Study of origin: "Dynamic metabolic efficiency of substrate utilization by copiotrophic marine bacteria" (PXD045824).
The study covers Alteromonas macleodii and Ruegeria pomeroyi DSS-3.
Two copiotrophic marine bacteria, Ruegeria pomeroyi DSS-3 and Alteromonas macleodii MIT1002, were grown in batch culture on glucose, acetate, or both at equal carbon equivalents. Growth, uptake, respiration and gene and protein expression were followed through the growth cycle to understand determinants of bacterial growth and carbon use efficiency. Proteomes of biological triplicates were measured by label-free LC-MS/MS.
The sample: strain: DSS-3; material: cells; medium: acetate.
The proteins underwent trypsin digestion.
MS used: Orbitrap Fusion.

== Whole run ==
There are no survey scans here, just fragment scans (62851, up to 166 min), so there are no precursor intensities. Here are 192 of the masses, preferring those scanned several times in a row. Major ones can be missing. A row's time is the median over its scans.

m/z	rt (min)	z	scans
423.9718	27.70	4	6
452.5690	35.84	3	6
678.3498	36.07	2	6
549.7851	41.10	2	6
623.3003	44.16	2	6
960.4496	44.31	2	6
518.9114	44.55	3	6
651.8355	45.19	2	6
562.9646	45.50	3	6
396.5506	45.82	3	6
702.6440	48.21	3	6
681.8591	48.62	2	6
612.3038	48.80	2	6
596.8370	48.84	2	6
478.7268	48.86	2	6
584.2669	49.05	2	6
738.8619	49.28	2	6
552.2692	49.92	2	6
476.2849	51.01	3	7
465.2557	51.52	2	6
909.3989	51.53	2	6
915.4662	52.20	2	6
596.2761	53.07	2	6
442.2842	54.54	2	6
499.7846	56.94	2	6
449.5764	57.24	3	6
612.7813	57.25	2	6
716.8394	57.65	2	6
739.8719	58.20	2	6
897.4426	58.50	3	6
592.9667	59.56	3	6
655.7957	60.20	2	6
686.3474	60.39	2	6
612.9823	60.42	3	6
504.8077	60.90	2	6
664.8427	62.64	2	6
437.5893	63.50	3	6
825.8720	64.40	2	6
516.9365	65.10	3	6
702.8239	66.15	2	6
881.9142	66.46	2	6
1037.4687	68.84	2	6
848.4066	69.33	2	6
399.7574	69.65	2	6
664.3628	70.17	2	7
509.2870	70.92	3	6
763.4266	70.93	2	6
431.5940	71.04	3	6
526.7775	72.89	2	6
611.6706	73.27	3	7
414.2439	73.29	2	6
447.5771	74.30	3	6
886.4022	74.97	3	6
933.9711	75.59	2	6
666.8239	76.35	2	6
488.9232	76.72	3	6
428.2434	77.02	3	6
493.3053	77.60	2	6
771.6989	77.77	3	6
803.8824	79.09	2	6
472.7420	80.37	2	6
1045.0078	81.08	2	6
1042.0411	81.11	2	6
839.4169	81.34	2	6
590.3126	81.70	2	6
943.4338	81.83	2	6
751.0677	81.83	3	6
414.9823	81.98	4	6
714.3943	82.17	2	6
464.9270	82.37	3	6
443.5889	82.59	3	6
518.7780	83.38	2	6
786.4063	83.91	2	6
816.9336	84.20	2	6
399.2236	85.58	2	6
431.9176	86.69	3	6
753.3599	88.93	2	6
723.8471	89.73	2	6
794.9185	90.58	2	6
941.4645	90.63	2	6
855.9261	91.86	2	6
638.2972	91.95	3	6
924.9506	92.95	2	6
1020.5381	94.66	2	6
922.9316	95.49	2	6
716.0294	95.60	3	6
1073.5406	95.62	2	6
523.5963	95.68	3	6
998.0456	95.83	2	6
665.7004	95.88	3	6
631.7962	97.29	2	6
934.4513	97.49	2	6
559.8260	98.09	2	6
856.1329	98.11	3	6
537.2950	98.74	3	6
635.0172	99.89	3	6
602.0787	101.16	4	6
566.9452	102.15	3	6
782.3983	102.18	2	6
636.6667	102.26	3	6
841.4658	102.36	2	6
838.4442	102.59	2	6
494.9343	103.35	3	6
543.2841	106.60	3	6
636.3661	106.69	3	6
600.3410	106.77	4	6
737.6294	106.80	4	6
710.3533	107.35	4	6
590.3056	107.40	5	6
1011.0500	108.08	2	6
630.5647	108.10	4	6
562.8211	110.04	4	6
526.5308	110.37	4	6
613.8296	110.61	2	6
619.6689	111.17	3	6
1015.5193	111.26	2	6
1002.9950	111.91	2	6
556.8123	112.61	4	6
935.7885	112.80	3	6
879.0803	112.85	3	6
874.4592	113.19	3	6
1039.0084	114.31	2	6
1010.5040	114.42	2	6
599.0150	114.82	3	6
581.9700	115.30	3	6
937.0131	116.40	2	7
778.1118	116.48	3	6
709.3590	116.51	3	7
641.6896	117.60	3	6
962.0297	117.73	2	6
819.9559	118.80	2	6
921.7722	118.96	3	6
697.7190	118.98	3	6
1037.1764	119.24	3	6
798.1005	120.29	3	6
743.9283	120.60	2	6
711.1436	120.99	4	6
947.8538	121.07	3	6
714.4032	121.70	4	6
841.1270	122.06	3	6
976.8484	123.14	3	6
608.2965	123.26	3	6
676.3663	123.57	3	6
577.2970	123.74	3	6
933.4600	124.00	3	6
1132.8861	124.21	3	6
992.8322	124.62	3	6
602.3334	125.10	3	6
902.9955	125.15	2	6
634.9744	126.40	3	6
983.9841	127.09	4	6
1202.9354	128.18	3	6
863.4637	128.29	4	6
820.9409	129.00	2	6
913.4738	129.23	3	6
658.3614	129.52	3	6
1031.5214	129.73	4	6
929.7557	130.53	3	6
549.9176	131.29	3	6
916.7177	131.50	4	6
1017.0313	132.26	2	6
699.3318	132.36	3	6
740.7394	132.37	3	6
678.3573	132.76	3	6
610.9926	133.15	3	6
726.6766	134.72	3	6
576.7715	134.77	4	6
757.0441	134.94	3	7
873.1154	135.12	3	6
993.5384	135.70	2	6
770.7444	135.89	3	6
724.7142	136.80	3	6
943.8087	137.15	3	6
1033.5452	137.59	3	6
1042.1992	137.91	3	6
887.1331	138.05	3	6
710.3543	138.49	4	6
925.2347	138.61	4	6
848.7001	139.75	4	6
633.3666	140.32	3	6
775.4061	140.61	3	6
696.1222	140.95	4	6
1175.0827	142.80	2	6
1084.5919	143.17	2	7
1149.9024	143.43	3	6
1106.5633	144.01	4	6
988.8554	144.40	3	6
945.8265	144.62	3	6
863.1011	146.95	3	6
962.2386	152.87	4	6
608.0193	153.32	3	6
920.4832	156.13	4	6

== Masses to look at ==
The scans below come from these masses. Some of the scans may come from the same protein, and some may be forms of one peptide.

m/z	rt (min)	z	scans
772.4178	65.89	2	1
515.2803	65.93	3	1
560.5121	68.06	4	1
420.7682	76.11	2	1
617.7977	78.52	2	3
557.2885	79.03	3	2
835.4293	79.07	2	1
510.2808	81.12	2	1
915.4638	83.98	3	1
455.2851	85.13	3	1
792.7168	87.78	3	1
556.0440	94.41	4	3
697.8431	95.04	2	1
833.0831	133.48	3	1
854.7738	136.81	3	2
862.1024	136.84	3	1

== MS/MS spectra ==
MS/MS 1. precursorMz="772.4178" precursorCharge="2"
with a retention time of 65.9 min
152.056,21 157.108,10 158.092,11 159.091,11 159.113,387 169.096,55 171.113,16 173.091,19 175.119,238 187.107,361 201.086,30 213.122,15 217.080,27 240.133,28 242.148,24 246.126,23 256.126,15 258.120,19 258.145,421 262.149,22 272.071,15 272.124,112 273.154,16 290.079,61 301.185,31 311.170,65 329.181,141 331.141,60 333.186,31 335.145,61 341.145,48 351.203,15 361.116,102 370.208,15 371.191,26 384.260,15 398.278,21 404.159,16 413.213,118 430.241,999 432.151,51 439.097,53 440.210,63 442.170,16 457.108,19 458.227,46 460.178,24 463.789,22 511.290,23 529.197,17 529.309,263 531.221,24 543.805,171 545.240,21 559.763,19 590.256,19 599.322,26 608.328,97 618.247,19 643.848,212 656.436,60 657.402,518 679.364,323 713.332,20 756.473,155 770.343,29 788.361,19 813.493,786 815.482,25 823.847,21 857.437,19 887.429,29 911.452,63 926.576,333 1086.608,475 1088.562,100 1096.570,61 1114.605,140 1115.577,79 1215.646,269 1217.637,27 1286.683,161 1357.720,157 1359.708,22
Matched peaks: 157.108 y1-H2O | 158.092 y1-NH3 | 159.113 a2 | 169.096 b2-H2O | 171.113 int VA | 173.091 int AE-CO | 175.119 y1 | 187.107 b2 | 201.086 int AE | 240.133 b3-H2O | 242.148 int VAA | 258.145 b3 | 262.149 y2 | 272.071 int EC[Carbamidomethyl]-H2O | 272.124 int AAE | 290.079 int EC[Carbamidomethyl] | 301.185 a4 | 311.170 b4-H2O | 329.181 b4 | 331.141 int C[Carbamidomethyl]LG | 333.186 y3 | 361.116 int AEC[Carbamidomethyl] | 371.191 int VAAE | 384.260 int GVKV | 398.278 int LGVK | 413.213 y4-NH3 | 430.241 y4 | 432.151 int AAEC[Carbamidomethyl] | 440.210 b5-H2O | 458.227 b5 | 463.789 y9 2+ | 511.290 y5-H2O | 529.309 y5 | 543.805 y10 2+ | 590.256 a6 | 599.322 y11-H2O 2+ | 608.328 y11 2+ | 618.247 b6 | 643.848 y12 2+ | 657.402 y6 | 679.364 y13 2+ | 713.332 b7-H2O | 756.473 y7 | 770.343 b8-H2O | 788.361 b8 | 813.493 y8 | 887.429 b9 | 926.576 y9 | 1086.608 y10 | 1096.570 b11-H2O | 1114.605 b11 | 1215.646 y11 | 1286.683 y12 | 1357.720 y13
Plausible peptides:
#1 SVAAEC[Carbamidomethyl]LGVKVPASR (very high, 99%)
Protein: Methyltransferase, FkbM family (SPO0767, Q5LVD5)

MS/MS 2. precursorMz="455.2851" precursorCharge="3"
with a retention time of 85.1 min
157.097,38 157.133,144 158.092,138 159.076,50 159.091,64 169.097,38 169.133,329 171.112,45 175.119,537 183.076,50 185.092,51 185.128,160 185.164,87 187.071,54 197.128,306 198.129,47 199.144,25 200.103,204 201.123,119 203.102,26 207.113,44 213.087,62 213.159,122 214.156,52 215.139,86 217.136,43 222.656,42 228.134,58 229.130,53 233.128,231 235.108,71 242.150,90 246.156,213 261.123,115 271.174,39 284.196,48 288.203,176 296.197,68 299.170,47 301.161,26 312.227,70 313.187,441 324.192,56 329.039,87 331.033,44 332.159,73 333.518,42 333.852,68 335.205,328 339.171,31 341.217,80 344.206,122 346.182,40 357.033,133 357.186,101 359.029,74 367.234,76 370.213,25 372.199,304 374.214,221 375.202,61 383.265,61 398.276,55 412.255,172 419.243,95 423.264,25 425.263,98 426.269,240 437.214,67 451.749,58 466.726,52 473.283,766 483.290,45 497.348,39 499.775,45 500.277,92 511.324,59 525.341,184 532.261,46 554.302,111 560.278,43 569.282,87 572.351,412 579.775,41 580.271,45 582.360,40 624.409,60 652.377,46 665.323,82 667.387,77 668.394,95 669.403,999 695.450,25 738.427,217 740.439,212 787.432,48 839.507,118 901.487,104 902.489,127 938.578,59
Matched peaks: 157.133 a2 | 158.092 y1-NH3 | 169.097 int AP | 169.133 int PV-CO | 171.112 int VA | 175.119 y1 | 185.128 b2 | 185.164 int LV-CO | 197.128 int PV | 199.144 int VV | 200.103 int AQ | 213.159 int LV | 214.156 int QL-CO | 228.134 int VQ | 229.130 y2-NH3 | 242.150 int QL | 246.156 y2 | 296.197 int PVV | 299.170 int VQA | 312.227 int LVV | 313.187 b3 | 335.205 y6 2+ | 341.217 int QLV | 357.186 y3-NH3 | 367.234 int VVAP | 374.214 y3 | 383.265 int LVVA | 398.276 a4 | 412.255 int AQLV | 426.269 b4 | 473.283 y4 | 525.341 b5 | 572.351 y5 | 624.409 b6 | 652.377 y6-NH3 | 669.403 y6 | 695.450 b7 | 740.439 y7 | 839.507 y8 | 938.578 y9
Plausible peptides:
#1 IAQLVVAPVVQAR (very high, 99%)
Protein: Deoxyuridine 5'-triphosphate nucleotidohydrolase (dut, Q5LWD3)
Likely interfering peptide: ETMPYALEHLR (3+), giving 288.203 y2 | 425.263 y3 | 554.302 y4 | 667.387 y5 | 738.427 y6 | 901.487 y7

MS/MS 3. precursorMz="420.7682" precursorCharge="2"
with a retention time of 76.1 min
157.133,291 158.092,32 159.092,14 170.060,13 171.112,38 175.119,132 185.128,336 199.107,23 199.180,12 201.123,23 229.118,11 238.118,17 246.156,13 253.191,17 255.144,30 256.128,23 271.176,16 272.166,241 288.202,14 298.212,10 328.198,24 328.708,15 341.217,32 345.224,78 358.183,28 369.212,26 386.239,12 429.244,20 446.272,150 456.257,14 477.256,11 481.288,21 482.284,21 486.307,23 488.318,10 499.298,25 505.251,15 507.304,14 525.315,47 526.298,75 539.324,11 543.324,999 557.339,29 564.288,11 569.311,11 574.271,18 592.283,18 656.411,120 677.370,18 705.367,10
Matched peaks: 157.133 a2 | 158.092 y1-NH3 | 171.112 int GL | 175.119 y1 | 185.128 b2 | 199.107 int PT | 238.118 int PTG-H2O | 256.128 int PTG | 271.176 y2-NH3 | 272.166 y5 2+ | 288.202 y2 | 298.212 b3 | 328.198 y3-NH3 | 328.708 y6 2+ | 345.224 y3 | 369.212 int IPTG | 429.244 y4-NH3 | 446.272 y4 | 525.315 y5-H2O | 526.298 y5-NH3 | 543.324 y5 | 656.411 y6
Plausible peptides:
#1 ALIPTGLR (very high, 99%)
Protein: Deoxyuridine 5'-triphosphate nucleotidohydrolase (dut, Q5LWD3)

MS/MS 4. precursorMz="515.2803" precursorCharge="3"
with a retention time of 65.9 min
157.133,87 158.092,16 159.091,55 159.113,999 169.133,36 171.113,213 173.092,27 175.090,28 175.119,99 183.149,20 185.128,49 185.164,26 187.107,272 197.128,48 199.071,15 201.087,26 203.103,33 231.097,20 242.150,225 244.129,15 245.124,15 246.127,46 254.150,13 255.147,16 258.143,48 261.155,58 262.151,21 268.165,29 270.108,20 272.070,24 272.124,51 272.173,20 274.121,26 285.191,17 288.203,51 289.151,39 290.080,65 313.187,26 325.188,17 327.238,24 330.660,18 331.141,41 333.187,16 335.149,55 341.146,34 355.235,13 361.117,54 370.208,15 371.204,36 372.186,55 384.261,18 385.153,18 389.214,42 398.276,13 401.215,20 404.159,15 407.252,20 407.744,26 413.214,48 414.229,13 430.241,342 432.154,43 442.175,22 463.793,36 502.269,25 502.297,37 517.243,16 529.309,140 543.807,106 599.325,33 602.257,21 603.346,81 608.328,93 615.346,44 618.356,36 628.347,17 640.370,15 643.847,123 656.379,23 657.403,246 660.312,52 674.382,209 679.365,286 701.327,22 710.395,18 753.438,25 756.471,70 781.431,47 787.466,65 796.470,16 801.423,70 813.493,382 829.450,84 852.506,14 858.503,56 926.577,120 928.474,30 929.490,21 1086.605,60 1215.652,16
Same neutral mass as scan 1, in a different charge state and at about the same time. Shared peaks include scan 1's y9, y9 2+, y10, y10 2+, y11, y11 2+, y12 2+ and y13 2+.
Matched peaks: 158.092 y1-NH3 | 159.113 a2 | 169.133 int VP-CO | 173.092 int AE-CO | 175.119 y1 | 187.107 b2 | 197.128 int VP | 201.087 int AE | 245.124 y2-NH3 | 246.127 int C[Carbamidomethyl]L-CO | 258.143 b3 | 262.151 y2 | 268.165 int VPA | 272.070 int EC[Carbamidomethyl]-H2O | 272.124 int AAE | 274.121 int C[Carbamidomethyl]L | 285.191 int GVK | 290.080 int EC[Carbamidomethyl] | 327.238 int VKV | 331.141 int C[Carbamidomethyl]LG | 333.187 y3 | 361.117 int AEC[Carbamidomethyl] | 384.261 int GVKV | 398.276 int LGVK | 407.252 y8 2+ | 413.214 y4-NH3 | 430.241 y4 | 432.154 int AAEC[Carbamidomethyl] | 463.793 y9 2+ | 529.309 y5 | 543.807 y10 2+ | 599.325 y11-H2O 2+ | 608.328 y11 2+ | 643.847 y12 2+ | 657.403 y6 | 679.365 y13 2+ | 756.471 y7 | 796.470 y8-NH3 | 813.493 y8 | 926.577 y9 | 1086.605 y10 | 1215.652 y11
Plausible peptides:
#1 SVAAEC[Carbamidomethyl]LGVKVPASR (very high, 99%)
Protein: Methyltransferase, FkbM family (SPO0767, Q5LVD5)
Likely interfering peptide: GLAIATIQNK (2+), giving 171.113 b2 | 242.150 b3 | 261.155 y2 | 355.235 b4 | 389.214 y3 | 502.297 y4 | 603.346 y5 | 674.382 y6 | 787.466 y7 | 858.503 y8

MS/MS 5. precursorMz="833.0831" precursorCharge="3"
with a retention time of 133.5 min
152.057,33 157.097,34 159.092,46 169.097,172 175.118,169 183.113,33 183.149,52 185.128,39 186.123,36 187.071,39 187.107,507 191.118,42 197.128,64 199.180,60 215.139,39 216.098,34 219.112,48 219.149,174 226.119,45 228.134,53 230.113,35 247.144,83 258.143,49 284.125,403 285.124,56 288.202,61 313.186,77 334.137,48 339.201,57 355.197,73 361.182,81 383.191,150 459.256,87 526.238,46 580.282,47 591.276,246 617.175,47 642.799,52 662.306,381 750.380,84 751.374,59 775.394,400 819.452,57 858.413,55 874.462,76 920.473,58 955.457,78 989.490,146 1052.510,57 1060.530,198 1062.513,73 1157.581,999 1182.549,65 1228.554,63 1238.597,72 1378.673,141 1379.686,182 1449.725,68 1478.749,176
Matched peaks: 169.097 int PA | 175.118 y1 | 185.128 int IA | 187.071 int AD | 216.098 int TN | 219.149 a2 | 247.144 b2 | 284.125 int PAD | 334.137 int ADF | 361.182 y3 | 383.191 int PADV | 580.282 b5 | 591.276 y5 | 662.306 y6 | 750.380 b7 | 775.394 y7 | 874.462 y8 | 989.490 y9 | 1060.530 y10 | 1157.581 y11
Plausible peptides:
#1 FVADFIGDTNFLPADVIATEGER (very high, 99%)
Protein: Spermidine/putrescine import ATP-binding protein PotA (potA, Q5LT05)

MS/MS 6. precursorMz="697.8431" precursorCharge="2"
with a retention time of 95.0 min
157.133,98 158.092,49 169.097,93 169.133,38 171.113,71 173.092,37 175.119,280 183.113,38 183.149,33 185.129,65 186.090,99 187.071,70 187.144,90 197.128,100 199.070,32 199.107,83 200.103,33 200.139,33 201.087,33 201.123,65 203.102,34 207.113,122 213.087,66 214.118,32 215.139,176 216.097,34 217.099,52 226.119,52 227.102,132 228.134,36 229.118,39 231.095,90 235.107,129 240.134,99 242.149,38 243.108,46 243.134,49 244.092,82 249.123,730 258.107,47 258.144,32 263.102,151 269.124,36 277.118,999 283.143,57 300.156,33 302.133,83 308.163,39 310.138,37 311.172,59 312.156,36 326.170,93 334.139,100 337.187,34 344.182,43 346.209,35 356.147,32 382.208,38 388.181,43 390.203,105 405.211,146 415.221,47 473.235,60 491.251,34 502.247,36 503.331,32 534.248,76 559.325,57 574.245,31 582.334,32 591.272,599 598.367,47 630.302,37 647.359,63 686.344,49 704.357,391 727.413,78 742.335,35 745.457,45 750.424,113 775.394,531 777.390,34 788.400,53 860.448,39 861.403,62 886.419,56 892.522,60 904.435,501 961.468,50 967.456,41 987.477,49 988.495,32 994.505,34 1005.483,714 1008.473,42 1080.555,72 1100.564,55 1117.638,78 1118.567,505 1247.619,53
Matched peaks: 157.133 int AL-CO | 158.092 y1-NH3 | 171.113 int LG | 173.092 int EA-CO | 175.119 y1 | 185.129 int AL | 187.071 int GE | 187.144 int LT-CO | 197.128 int LT-H2O | 201.087 int EA | 203.102 int TE-CO | 213.087 int TE-H2O | 215.139 int LT | 231.095 int TE | 242.149 int ALG | 243.134 int EL | 249.123 a2 | 277.118 b2 | 300.156 int LGE | 302.133 int TEA | 326.170 int ELT-H2O | 344.182 int ELT | 388.181 y3-NH3 | 390.203 b3 | 405.211 y3 | 415.221 int LTEA | 473.235 b4-H2O | 491.251 b4 | 534.248 y4 | 574.245 y5-NH3 | 591.272 y5 | 686.344 y6-H2O | 704.357 y6 | 775.394 y7 | 886.419 y8-H2O | 904.435 y8 | 987.477 y9-H2O | 1005.483 y9 | 1100.564 y10-H2O | 1118.567 y10 | 1247.619 y11
Plausible peptides:
#1 FELTEALGETER (very high, 99%)
Protein: Deoxyuridine 5'-triphosphate nucleotidohydrolase (dut, Q5LWD3)

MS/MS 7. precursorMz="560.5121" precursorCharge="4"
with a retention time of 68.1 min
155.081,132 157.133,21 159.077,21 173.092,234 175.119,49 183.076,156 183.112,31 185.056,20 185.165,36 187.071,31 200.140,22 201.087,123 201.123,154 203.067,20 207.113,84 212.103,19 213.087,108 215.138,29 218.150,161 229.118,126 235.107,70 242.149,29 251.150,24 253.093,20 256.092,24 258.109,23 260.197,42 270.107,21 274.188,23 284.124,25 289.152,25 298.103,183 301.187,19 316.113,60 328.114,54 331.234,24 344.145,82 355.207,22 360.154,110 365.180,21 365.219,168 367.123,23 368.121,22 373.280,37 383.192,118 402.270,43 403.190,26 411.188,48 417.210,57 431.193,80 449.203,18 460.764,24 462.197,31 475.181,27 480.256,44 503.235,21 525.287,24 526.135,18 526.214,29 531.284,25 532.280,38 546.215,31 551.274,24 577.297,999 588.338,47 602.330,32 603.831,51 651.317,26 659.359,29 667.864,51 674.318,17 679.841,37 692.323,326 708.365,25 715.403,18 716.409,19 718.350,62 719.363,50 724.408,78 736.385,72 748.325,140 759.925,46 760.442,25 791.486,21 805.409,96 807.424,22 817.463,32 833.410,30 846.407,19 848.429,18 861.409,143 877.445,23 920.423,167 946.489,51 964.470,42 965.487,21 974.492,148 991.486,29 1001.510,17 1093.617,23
Matched peaks: none made
Plausible peptides: no confident match
Some peaks fit a peptide that may have been co-isolated: EADLDPDFAK (2+), giving 201.087 b2 | 218.150 y2 | 316.113 b3 | 365.219 y3 | 577.297 y5 | 692.323 y6 | 805.409 y7

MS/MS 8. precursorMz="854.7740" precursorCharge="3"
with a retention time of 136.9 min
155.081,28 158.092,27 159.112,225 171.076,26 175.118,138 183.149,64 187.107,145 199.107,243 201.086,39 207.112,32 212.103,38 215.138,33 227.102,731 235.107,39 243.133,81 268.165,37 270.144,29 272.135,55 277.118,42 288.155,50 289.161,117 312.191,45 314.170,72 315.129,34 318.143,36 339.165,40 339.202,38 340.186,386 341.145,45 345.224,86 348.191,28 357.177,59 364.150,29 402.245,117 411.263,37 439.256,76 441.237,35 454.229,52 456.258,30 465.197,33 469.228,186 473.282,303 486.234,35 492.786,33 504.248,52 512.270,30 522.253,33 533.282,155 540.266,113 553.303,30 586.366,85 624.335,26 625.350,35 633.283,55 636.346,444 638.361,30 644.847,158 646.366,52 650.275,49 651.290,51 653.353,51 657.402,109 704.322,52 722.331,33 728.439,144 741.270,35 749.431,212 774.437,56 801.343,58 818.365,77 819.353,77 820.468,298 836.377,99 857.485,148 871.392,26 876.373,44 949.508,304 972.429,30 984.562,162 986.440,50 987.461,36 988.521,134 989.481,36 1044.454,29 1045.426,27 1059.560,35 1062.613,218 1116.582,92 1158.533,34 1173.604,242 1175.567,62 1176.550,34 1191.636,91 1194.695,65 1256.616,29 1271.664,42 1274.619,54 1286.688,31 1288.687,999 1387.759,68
Matched peaks: 158.092 y1-NH3 | 159.112 a2 | 175.118 y1 | 187.107 b2 | 199.107 int PE-CO | 201.086 int EA | 207.112 int SF-CO | 212.103 int NP | 215.138 int EL-CO | 227.102 int PE | 235.107 int SF | 243.133 int EL | 270.144 b3-H2O | 272.135 y2-NH3 | 277.118 int FE | 288.155 b3 | 289.161 y2 | 314.170 int IEA | 315.129 int EAN | 340.186 int PEL | 341.145 int NPE | 348.191 int ALY | 357.177 b4-H2O | 364.150 int SFE | 402.245 y3 | 439.256 int PELV | 454.229 int NPEL | 456.258 y4-NH3 | 465.197 int TSFE | 469.228 int PEIE | 473.282 y4 | 504.248 b5-H2O | 522.253 b5 | 540.266 int PEIEA | 633.283 b6-H2O | 636.346 y5 | 644.847 y11 2+ | 651.290 b6 | 653.353 int PEIEAL | 704.322 b7-H2O | 722.331 b7 | 749.431 y6 | 818.365 b8-H2O | 819.353 b8-NH3 | 820.468 y7 | 836.377 b8 | 949.508 y8 | 1044.454 b10-H2O | 1158.533 b11-NH3 | 1175.567 b11 | 1191.636 y10 | 1256.616 b12-H2O | 1271.664 y11-NH3 | 1274.619 b12 | 1288.687 y11 | 1387.759 y12
Plausible peptides:
#1 SVTSFEANPELVPEIEALYALNR (very high, 99%)
Protein: Methyltransferase, FkbM family (SPO0767, Q5LVD5)
Likely interfering peptide: GNNSAENALYSGTLGGAMEAALQGLR (3+), giving 345.224 y3 | 586.366 y5 | 657.402 y6 | 728.439 y7 | 857.485 y8 | 871.392 b9 | 988.521 y9 | 1059.560 y10 | 1116.582 y11 | 1173.604 y12 | 1286.688 y13

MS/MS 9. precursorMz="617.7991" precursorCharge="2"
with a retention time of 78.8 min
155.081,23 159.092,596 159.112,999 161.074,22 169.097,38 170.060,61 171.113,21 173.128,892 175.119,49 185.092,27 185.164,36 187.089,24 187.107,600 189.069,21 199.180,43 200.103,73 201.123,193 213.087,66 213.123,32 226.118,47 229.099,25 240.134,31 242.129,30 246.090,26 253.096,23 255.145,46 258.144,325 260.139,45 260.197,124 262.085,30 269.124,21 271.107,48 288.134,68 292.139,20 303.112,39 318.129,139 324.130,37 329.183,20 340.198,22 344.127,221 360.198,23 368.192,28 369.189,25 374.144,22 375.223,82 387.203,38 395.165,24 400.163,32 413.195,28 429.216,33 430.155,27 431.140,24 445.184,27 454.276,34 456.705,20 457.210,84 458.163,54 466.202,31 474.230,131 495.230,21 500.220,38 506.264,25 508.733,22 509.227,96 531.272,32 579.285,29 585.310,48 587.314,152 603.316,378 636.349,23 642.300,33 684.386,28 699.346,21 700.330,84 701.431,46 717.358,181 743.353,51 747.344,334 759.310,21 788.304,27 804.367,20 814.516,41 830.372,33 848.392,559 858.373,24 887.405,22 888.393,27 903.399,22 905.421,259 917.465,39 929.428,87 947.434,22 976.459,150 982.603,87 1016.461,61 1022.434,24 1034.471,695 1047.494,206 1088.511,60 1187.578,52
Matched peaks: 159.092 imm(W) | 173.128 a2 | 185.092 int PD-CO | 201.123 b2 | 213.087 int PD | 260.139 int WT-CO | 262.085 int TC[Carbamidomethyl] | 288.134 int WT | 318.129 y3 | 369.189 b3-H2O | 387.203 b3 | 474.230 y4 | 508.733 y8-H2O 2+ | 509.227 y8-NH3 2+ | 531.272 int TC[Carbamidomethyl]LR | 587.314 y5 | 743.353 b6-H2O | 747.344 y6 | 848.392 y7 | 917.465 b7 | 1016.461 y8-H2O | 1034.471 y8
Plausible peptides:
#1 TVWTC[Carbamidomethyl]LRPDS (high, 95%)
Protein: Methyltransferase, FkbM family (SPO0767, Q5LVD5)
Likely interfering peptide: SVAAGMNPMDLK (2+), giving 187.107 b2 | 258.144 b3 | 260.197 y2 | 329.183 b4 | 375.223 y3 | 506.264 y4 | 603.316 y5 | 717.358 y6 | 905.421 y8 | 976.459 y9 | 1047.494 y10

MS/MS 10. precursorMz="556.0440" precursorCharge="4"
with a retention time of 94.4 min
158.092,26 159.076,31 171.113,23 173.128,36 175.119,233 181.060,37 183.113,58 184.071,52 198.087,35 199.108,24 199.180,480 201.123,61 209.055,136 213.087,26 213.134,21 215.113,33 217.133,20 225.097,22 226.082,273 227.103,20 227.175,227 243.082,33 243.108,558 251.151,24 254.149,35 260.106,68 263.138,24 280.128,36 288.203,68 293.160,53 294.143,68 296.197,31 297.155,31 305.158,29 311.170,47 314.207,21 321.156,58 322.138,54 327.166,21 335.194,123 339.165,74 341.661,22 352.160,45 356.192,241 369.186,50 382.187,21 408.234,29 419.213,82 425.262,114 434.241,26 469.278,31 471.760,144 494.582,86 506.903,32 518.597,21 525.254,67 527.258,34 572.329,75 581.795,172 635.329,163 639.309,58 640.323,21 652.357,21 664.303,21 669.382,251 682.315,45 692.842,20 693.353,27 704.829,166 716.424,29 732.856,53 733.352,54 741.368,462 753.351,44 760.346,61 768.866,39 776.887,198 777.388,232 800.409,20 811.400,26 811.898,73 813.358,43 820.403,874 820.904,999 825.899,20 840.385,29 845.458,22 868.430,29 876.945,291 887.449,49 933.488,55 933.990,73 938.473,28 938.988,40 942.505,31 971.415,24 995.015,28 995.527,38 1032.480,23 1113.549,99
Matched peaks: 158.092 y1-NH3 | 159.076 int SA | 173.128 int IS-CO | 175.119 y1 | 183.113 int IS-H2O | 199.108 int PE-CO | 199.180 int IL-CO | 201.123 int IS | 213.087 int PD | 213.134 y3 2+ | 215.113 a2 | 225.097 b2-H2O | 226.082 b2-NH3 | 227.103 int PE | 227.175 int IL | 243.108 b2 | 251.151 int HI | 288.203 y2 | 296.197 int LIS-H2O | 314.207 int LIS | 335.194 y5 2+ | 339.165 b3-NH3 | 356.192 b3 | 369.186 int PDR | 382.187 int PFH | 408.234 y3-NH3 | 425.262 y3 | 469.278 b4 | 494.582 y12 3+ | 572.329 y4 | 635.329 y10 2+ | 682.315 int PDRPES | 692.842 y11 2+ | 732.856 y12-NH3 2+ | 733.352 y12-NH3 2+ isotope | 741.368 y12 2+ | 776.887 b14 2+ | 777.388 b14 2+ isotope | 811.400 y14-H2O 2+ | 820.403 y14 2+ | 820.904 y14 2+ isotope | 868.430 y15-NH3 2+ | 876.945 y15 2+ | 887.449 y7 | 933.488 y16 2+ | 933.990 y16 2+ isotope | 1113.549 y9
Plausible peptides:
#1 NQILISAPDRPESMPFHIR (very high, 99%)
Protein: Methyltransferase, FkbM family (SPO0767, Q5LVD5)

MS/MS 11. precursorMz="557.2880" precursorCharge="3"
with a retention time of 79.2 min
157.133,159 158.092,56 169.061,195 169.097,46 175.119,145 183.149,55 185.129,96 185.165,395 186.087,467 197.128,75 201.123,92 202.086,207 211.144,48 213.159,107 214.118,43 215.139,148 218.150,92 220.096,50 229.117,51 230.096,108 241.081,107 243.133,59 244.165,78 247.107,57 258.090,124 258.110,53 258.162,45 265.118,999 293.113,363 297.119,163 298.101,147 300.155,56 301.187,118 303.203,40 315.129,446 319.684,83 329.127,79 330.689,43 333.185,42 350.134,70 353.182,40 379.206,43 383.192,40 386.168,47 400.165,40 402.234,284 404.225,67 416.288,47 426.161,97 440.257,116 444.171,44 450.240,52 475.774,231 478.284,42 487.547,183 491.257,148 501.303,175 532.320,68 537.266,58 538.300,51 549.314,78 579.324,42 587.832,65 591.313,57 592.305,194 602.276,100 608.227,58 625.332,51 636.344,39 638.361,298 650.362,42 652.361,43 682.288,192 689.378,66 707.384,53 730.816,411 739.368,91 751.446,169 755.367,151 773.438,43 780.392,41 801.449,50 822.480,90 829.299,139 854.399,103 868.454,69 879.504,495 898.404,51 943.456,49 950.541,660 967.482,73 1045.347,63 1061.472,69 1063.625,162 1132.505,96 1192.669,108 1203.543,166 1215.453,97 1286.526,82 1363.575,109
Matched peaks: 244.165 y2 | 265.118 a2 | 293.113 b2 | 297.119 int EGQ-H2O | 301.187 y3 | 315.129 int EGQ | 319.684 y6 2+ | 350.134 b3 | 379.206 int GALH | 402.234 y4 | 440.257 y9 2+ | 444.171 int EGQE | 475.774 y10 2+ | 501.303 y5 | 532.320 y11 2+ | 587.832 y12-H2O 2+ | 638.361 y6 | 689.378 y14 2+ | 751.446 y7 | 822.480 y8 | 879.504 y9 | 950.541 y10 | 1063.625 y11 | 1192.669 y12
Plausible peptides:
#1 YEGQEIAGALHVTGPK (very high, 99%)
Protein: Methyltransferase, FkbM family (SPO0767, Q5LVD5)
Likely interfering peptide: LKDAYPILYTSATGR (3+), giving 175.119 y1 | 404.225 y4 | 491.257 y5 | 591.313 b5 | 592.305 y6 | 755.367 y7 | 801.449 b7 | 868.454 y8

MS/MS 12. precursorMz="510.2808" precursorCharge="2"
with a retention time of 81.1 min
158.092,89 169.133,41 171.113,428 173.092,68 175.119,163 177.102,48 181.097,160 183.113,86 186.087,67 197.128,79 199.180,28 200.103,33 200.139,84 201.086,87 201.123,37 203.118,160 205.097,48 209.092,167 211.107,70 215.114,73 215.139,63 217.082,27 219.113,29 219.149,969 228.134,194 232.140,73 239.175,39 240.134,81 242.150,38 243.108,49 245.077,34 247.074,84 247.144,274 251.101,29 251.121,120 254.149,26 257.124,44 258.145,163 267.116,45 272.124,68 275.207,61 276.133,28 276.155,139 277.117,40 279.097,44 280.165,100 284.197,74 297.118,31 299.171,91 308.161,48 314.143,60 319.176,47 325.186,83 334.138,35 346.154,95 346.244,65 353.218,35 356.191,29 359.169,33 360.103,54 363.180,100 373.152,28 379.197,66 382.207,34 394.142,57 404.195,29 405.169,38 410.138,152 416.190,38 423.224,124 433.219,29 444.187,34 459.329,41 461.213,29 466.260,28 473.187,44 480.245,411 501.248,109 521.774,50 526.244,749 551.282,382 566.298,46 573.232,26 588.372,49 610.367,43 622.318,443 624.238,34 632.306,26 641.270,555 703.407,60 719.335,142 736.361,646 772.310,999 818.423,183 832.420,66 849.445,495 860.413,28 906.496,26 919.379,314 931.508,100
Matched peaks: 171.113 b2 | 200.103 int AAG | 257.124 int NAA | 258.145 y2-H2O | 276.133 int AGF | 276.155 y2 | 284.197 b3 | 299.171 int LNA | 314.143 int NAAG | 334.138 int GFE | 423.224 y3 | 480.245 y4 | 551.282 y5 | 622.318 y6 | 719.335 y7-NH3 | 736.361 y7 | 832.420 y8-NH3 | 849.445 y8
Plausible peptides:
#1 GILNAAGFEK (very high, 99%)
Protein: Methyltransferase, FkbM family (SPO0767, Q5LVD5)
Likely interfering peptide: VFMDYMGR (2+), giving 175.119 y1 | 232.140 y2 | 247.144 b2 | 363.180 y3 | 526.244 y4 | 641.270 y5 | 772.310 y6 | 919.379 y7

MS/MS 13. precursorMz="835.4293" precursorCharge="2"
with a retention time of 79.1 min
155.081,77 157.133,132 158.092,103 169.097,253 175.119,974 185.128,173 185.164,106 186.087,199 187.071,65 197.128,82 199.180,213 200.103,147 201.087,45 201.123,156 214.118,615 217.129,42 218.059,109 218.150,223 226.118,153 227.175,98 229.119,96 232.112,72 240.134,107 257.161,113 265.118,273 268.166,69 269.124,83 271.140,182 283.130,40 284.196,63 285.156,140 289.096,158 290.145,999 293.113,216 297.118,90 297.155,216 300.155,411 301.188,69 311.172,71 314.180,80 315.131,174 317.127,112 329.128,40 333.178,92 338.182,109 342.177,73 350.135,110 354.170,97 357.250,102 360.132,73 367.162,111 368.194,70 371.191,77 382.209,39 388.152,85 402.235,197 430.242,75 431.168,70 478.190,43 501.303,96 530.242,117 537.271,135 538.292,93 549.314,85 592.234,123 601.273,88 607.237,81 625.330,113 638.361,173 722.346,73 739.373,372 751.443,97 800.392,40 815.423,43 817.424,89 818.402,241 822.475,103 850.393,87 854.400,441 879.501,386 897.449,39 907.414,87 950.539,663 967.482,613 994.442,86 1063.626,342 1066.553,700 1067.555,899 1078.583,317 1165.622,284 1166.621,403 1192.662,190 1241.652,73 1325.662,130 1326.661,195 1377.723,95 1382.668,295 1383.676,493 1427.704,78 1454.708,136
The same neutral mass as scan 11, at another charge and at about the same time. Recurring here: scan 11's y5, y6, y7, y8, y9, y10, y11 and y12.
Matched peaks: 265.118 a2 | 293.113 b2 | 301.188 y3 | 350.135 b3 | 402.235 y4 | 478.190 b4 | 501.303 y5 | 607.237 b5 | 638.361 y6 | 751.443 y7 | 822.475 y8 | 879.501 y9 | 950.539 y10 | 1063.626 y11 | 1192.662 y12
Plausible peptides:
#1 YEGQEIAGALHVTGPK (very high, 99%)
Protein: Methyltransferase, FkbM family (SPO0767, Q5LVD5)
Likely interfering peptide: AAAAGC[Carbamidomethyl]VVIDNSSLYR (2+), giving 175.119 y1 | 214.118 b3 | 285.156 b4 | 338.182 y2 | 342.177 b5 | 601.273 b7 | 625.330 y5 | 739.373 y6 | 854.400 y7 | 967.482 y8 | 1066.553 y9 | 1165.622 y10 | 1382.668 y12

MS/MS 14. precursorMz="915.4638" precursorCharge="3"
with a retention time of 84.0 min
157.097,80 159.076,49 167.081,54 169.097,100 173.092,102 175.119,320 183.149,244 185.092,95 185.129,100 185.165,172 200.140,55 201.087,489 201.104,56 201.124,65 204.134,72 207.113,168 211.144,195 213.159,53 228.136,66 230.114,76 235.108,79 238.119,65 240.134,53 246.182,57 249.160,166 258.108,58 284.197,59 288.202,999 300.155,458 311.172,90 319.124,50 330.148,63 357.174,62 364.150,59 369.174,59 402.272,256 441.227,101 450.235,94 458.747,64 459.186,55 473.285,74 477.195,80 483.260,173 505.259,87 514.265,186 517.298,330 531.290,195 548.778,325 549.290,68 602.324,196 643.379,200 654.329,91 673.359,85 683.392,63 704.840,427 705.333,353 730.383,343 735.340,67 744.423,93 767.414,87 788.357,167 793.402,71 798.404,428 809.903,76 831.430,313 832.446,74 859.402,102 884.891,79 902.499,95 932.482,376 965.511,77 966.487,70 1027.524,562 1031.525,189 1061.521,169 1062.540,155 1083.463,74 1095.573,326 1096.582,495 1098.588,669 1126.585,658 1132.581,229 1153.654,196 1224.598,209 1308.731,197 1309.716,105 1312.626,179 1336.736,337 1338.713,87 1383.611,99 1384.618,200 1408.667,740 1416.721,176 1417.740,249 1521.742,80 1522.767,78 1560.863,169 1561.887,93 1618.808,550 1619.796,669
Matched peaks: 157.097 int PS-CO | 159.076 int TG | 167.081 int PS-H2O | 175.119 y1 | 183.149 int PL-CO | 185.092 int PS | 185.165 a2 | 200.140 int QV-CO | 211.144 int PL | 213.159 b2 | 228.136 int QV | 230.114 int TQ | 288.202 y2 | 300.155 int ADI | 357.174 int GADI | 441.227 b9-H2O 2+ | 450.235 b9 2+ | 477.195 int PSYE | 505.259 b10-H2O 2+ | 514.265 b10 2+ | 531.290 y5 | 602.324 y6 | 673.359 y7 | 683.392 b7 | 704.840 y14 2+ | 730.383 y8 | 798.404 b8 | 809.903 y16 2+ | 831.430 y9 | 932.482 y10 | 1027.524 b10 | 1031.525 y20 2+ | 1061.521 y11 | 1098.588 a11 | 1126.585 b11 | 1224.598 y12 | 1308.731 a13 | 1336.736 b13 | 1408.667 y14 | 1416.721 b14-NH3 | 1521.742 y15 | 1618.808 y16
Plausible peptides:
#1 VIRDAGADTQVPLPSYETTGAAGADIR (very high, 99%)
Protein: Deoxyuridine 5'-triphosphate nucleotidohydrolase (dut, Q5LWD3)

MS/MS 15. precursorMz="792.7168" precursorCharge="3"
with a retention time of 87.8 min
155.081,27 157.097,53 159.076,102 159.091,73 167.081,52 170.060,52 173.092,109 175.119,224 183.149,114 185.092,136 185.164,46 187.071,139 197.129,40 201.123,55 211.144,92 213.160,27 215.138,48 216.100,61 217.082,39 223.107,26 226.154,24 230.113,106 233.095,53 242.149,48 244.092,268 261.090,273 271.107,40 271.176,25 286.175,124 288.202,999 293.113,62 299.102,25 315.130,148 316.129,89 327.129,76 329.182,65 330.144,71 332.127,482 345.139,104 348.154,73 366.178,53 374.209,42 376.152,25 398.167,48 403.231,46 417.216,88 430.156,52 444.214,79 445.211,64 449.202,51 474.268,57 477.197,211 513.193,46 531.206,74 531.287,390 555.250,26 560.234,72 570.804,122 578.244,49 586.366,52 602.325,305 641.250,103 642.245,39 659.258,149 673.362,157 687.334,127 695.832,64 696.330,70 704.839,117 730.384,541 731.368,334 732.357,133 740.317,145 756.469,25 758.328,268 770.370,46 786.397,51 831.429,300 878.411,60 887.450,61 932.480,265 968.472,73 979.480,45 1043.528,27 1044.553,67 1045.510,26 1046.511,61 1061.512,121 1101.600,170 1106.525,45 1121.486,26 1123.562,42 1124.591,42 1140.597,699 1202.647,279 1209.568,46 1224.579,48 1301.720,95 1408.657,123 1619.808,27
Compared with scan 14, the neutral mass is about 368.24 Da lighter. Shared peaks include that scan's y7, y8, y9, y10, y11, y12, y14 and y14 2+. Shifted by that mass: scan 14's b8 to 430.156 (b5 here), b11 to 758.328 (b8 here).
Matched peaks: 157.097 int PS-CO | 159.076 a2 | 167.081 int PS-H2O | 175.119 y1 | 183.149 int PL-CO | 185.092 int PS | 187.071 b2 | 197.129 int VP | 211.144 int PL | 216.100 a3 | 217.082 int DT | 230.113 int TQ | 244.092 b3 | 271.176 y2-NH3 | 288.202 y2 | 293.113 int YE | 315.130 b4 | 327.129 int DTQ-H2O | 329.182 int TQV | 330.144 int PSY-H2O | 345.139 int DTQ | 348.154 int PSY | 403.231 y3 | 430.156 b5 | 474.268 y4 | 477.197 int PSYE | 513.193 b6-H2O | 531.206 b6 | 531.287 y5 | 578.244 int PSYET | 602.325 y6 | 641.250 b7-H2O | 659.258 b7 | 673.362 y7 | 687.334 int PLPSYE | 695.832 y14-H2O 2+ | 696.330 y14-NH3 2+ | 704.839 y14 2+ | 730.384 y8 | 740.317 b8-H2O | 758.328 b8 | 831.429 y9 | 932.480 y10 | 968.472 b10 | 1061.512 y11 | 1224.579 y12 | 1408.657 y14
Plausible peptides:
#1 DAGADTQVPLPSYETTGAAGADIR (very high, 99%)
Protein: Deoxyuridine 5'-triphosphate nucleotidohydrolase (dut, Q5LWD3)

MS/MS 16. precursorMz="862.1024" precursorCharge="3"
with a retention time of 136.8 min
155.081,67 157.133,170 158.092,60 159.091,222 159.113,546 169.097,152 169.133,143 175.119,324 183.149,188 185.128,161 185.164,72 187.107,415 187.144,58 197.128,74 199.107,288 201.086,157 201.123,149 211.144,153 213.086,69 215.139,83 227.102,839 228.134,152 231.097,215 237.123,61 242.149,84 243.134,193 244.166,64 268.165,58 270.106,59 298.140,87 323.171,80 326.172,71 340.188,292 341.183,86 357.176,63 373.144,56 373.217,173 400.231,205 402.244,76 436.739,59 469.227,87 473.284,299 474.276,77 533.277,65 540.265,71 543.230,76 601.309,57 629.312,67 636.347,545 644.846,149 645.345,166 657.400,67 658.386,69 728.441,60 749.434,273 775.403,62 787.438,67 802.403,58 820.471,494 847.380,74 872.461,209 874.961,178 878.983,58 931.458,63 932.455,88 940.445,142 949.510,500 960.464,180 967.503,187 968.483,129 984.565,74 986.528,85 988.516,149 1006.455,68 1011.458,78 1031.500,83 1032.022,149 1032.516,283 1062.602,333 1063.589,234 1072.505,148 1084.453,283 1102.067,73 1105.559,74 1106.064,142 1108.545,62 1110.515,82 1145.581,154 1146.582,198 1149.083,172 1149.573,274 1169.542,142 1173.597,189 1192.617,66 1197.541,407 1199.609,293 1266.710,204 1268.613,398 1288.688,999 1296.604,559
Relative to scan 8, this peptide measures about 21.99 Da heavier. Shared peaks include that scan's y3, y4, y5, y6, y7, y8, y11 and y11 2+. Shifted by that mass: scan 8's b11 to 1197.541, b12 to 1296.604.
Matched peaks: 157.133 int AL-CO | 158.092 y1-NH3 | 159.113 a2 | 169.097 b2-H2O | 169.133 int VP-CO | 175.119 y1 | 185.128 int AL | 187.107 b2 | 197.128 int VP | 199.107 int PE-CO | 201.086 int EA | 201.123 int VT | 215.139 int EI-CO | 227.102 int PE | 228.134 int LN | 243.134 int EI | 326.172 int VPE | 340.188 int PEI | 357.176 b4-H2O | 402.244 y3 | 469.227 int PEIE | 473.284 y4 | 540.265 int PEIEA | 636.347 y5 | 644.846 y11 2+ | 645.345 y11 2+ isotope | 749.434 y6 | 820.471 y7 | 874.961 y15 2+ | 949.510 y8 | 967.503 y17 2+ | 1032.022 y18 2+ | 1032.516 y18 2+ isotope | 1062.602 y9 | 1084.453 b10 | 1105.559 y19 2+ | 1106.064 y19 2+ isotope | 1149.083 y20 2+ | 1169.542 a11 | 1197.541 b11 | 1199.609 y21 2+ | 1268.613 a12 | 1288.688 y11 | 1296.604 b12
Plausible peptides:
#1 SVTSFEANPELVPEIEALYALNR with a sodium ion in place of a proton (+21.982 Da); the site is not settled (high, 90%)
Protein: Methyltransferase, FkbM family (SPO0767, Q5LVD5)

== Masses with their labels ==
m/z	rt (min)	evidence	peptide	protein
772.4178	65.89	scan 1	SVAAEC[Carbamidomethyl]LGVKVPASR	Methyltransferase, FkbM family (Q5LVD5)
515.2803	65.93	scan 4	SVAAEC[Carbamidomethyl]LGVKVPASR	Methyltransferase, FkbM family (Q5LVD5)
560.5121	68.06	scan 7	unlabelled	-
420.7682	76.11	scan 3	ALIPTGLR	dut
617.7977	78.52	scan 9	TVWTC[Carbamidomethyl]LRPDS	Methyltransferase, FkbM family (Q5LVD5)
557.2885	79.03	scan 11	YEGQEIAGALHVTGPK	Methyltransferase, FkbM family (Q5LVD5)
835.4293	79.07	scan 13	YEGQEIAGALHVTGPK	Methyltransferase, FkbM family (Q5LVD5)
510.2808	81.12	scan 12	GILNAAGFEK	Methyltransferase, FkbM family (Q5LVD5)
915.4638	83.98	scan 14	VIRDAGADTQVPLPSYETTGAAGADIR	dut
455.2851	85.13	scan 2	IAQLVVAPVVQAR	dut
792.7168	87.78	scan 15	DAGADTQVPLPSYETTGAAGADIR	dut
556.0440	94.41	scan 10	NQILISAPDRPESMPFHIR	Methyltransferase, FkbM family (Q5LVD5)
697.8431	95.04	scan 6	FELTEALGETER	dut
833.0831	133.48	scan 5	FVADFIGDTNFLPADVIATEGER	potA
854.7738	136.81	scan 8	SVTSFEANPELVPEIEALYALNR	Methyltransferase, FkbM family (Q5LVD5)
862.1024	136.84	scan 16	SVTSFEANPELVPEIEALYALNR with a sodium ion in place of a proton (+21.982 Da); the site is not settled	Methyltransferase, FkbM family (Q5LVD5)

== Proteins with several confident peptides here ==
- Scans 1, 4, 8, 9, 10, 11, 12, 13 and 16: 6 peptides of Methyltransferase, FkbM family (SPO0767, Q5LVD5). These scans cover residues 6-20, 35-50, 75-97, 106-124, 204-213 and 221-230 of its 230 residues.
- Scans 2, 3, 6, 14 and 15: 5 peptides of Deoxyuridine 5'-triphosphate nucleotidohydrolase (dut, Q5LWD3). These scans cover residues 6-32, 49-56 and 116-140 of its 151 residues.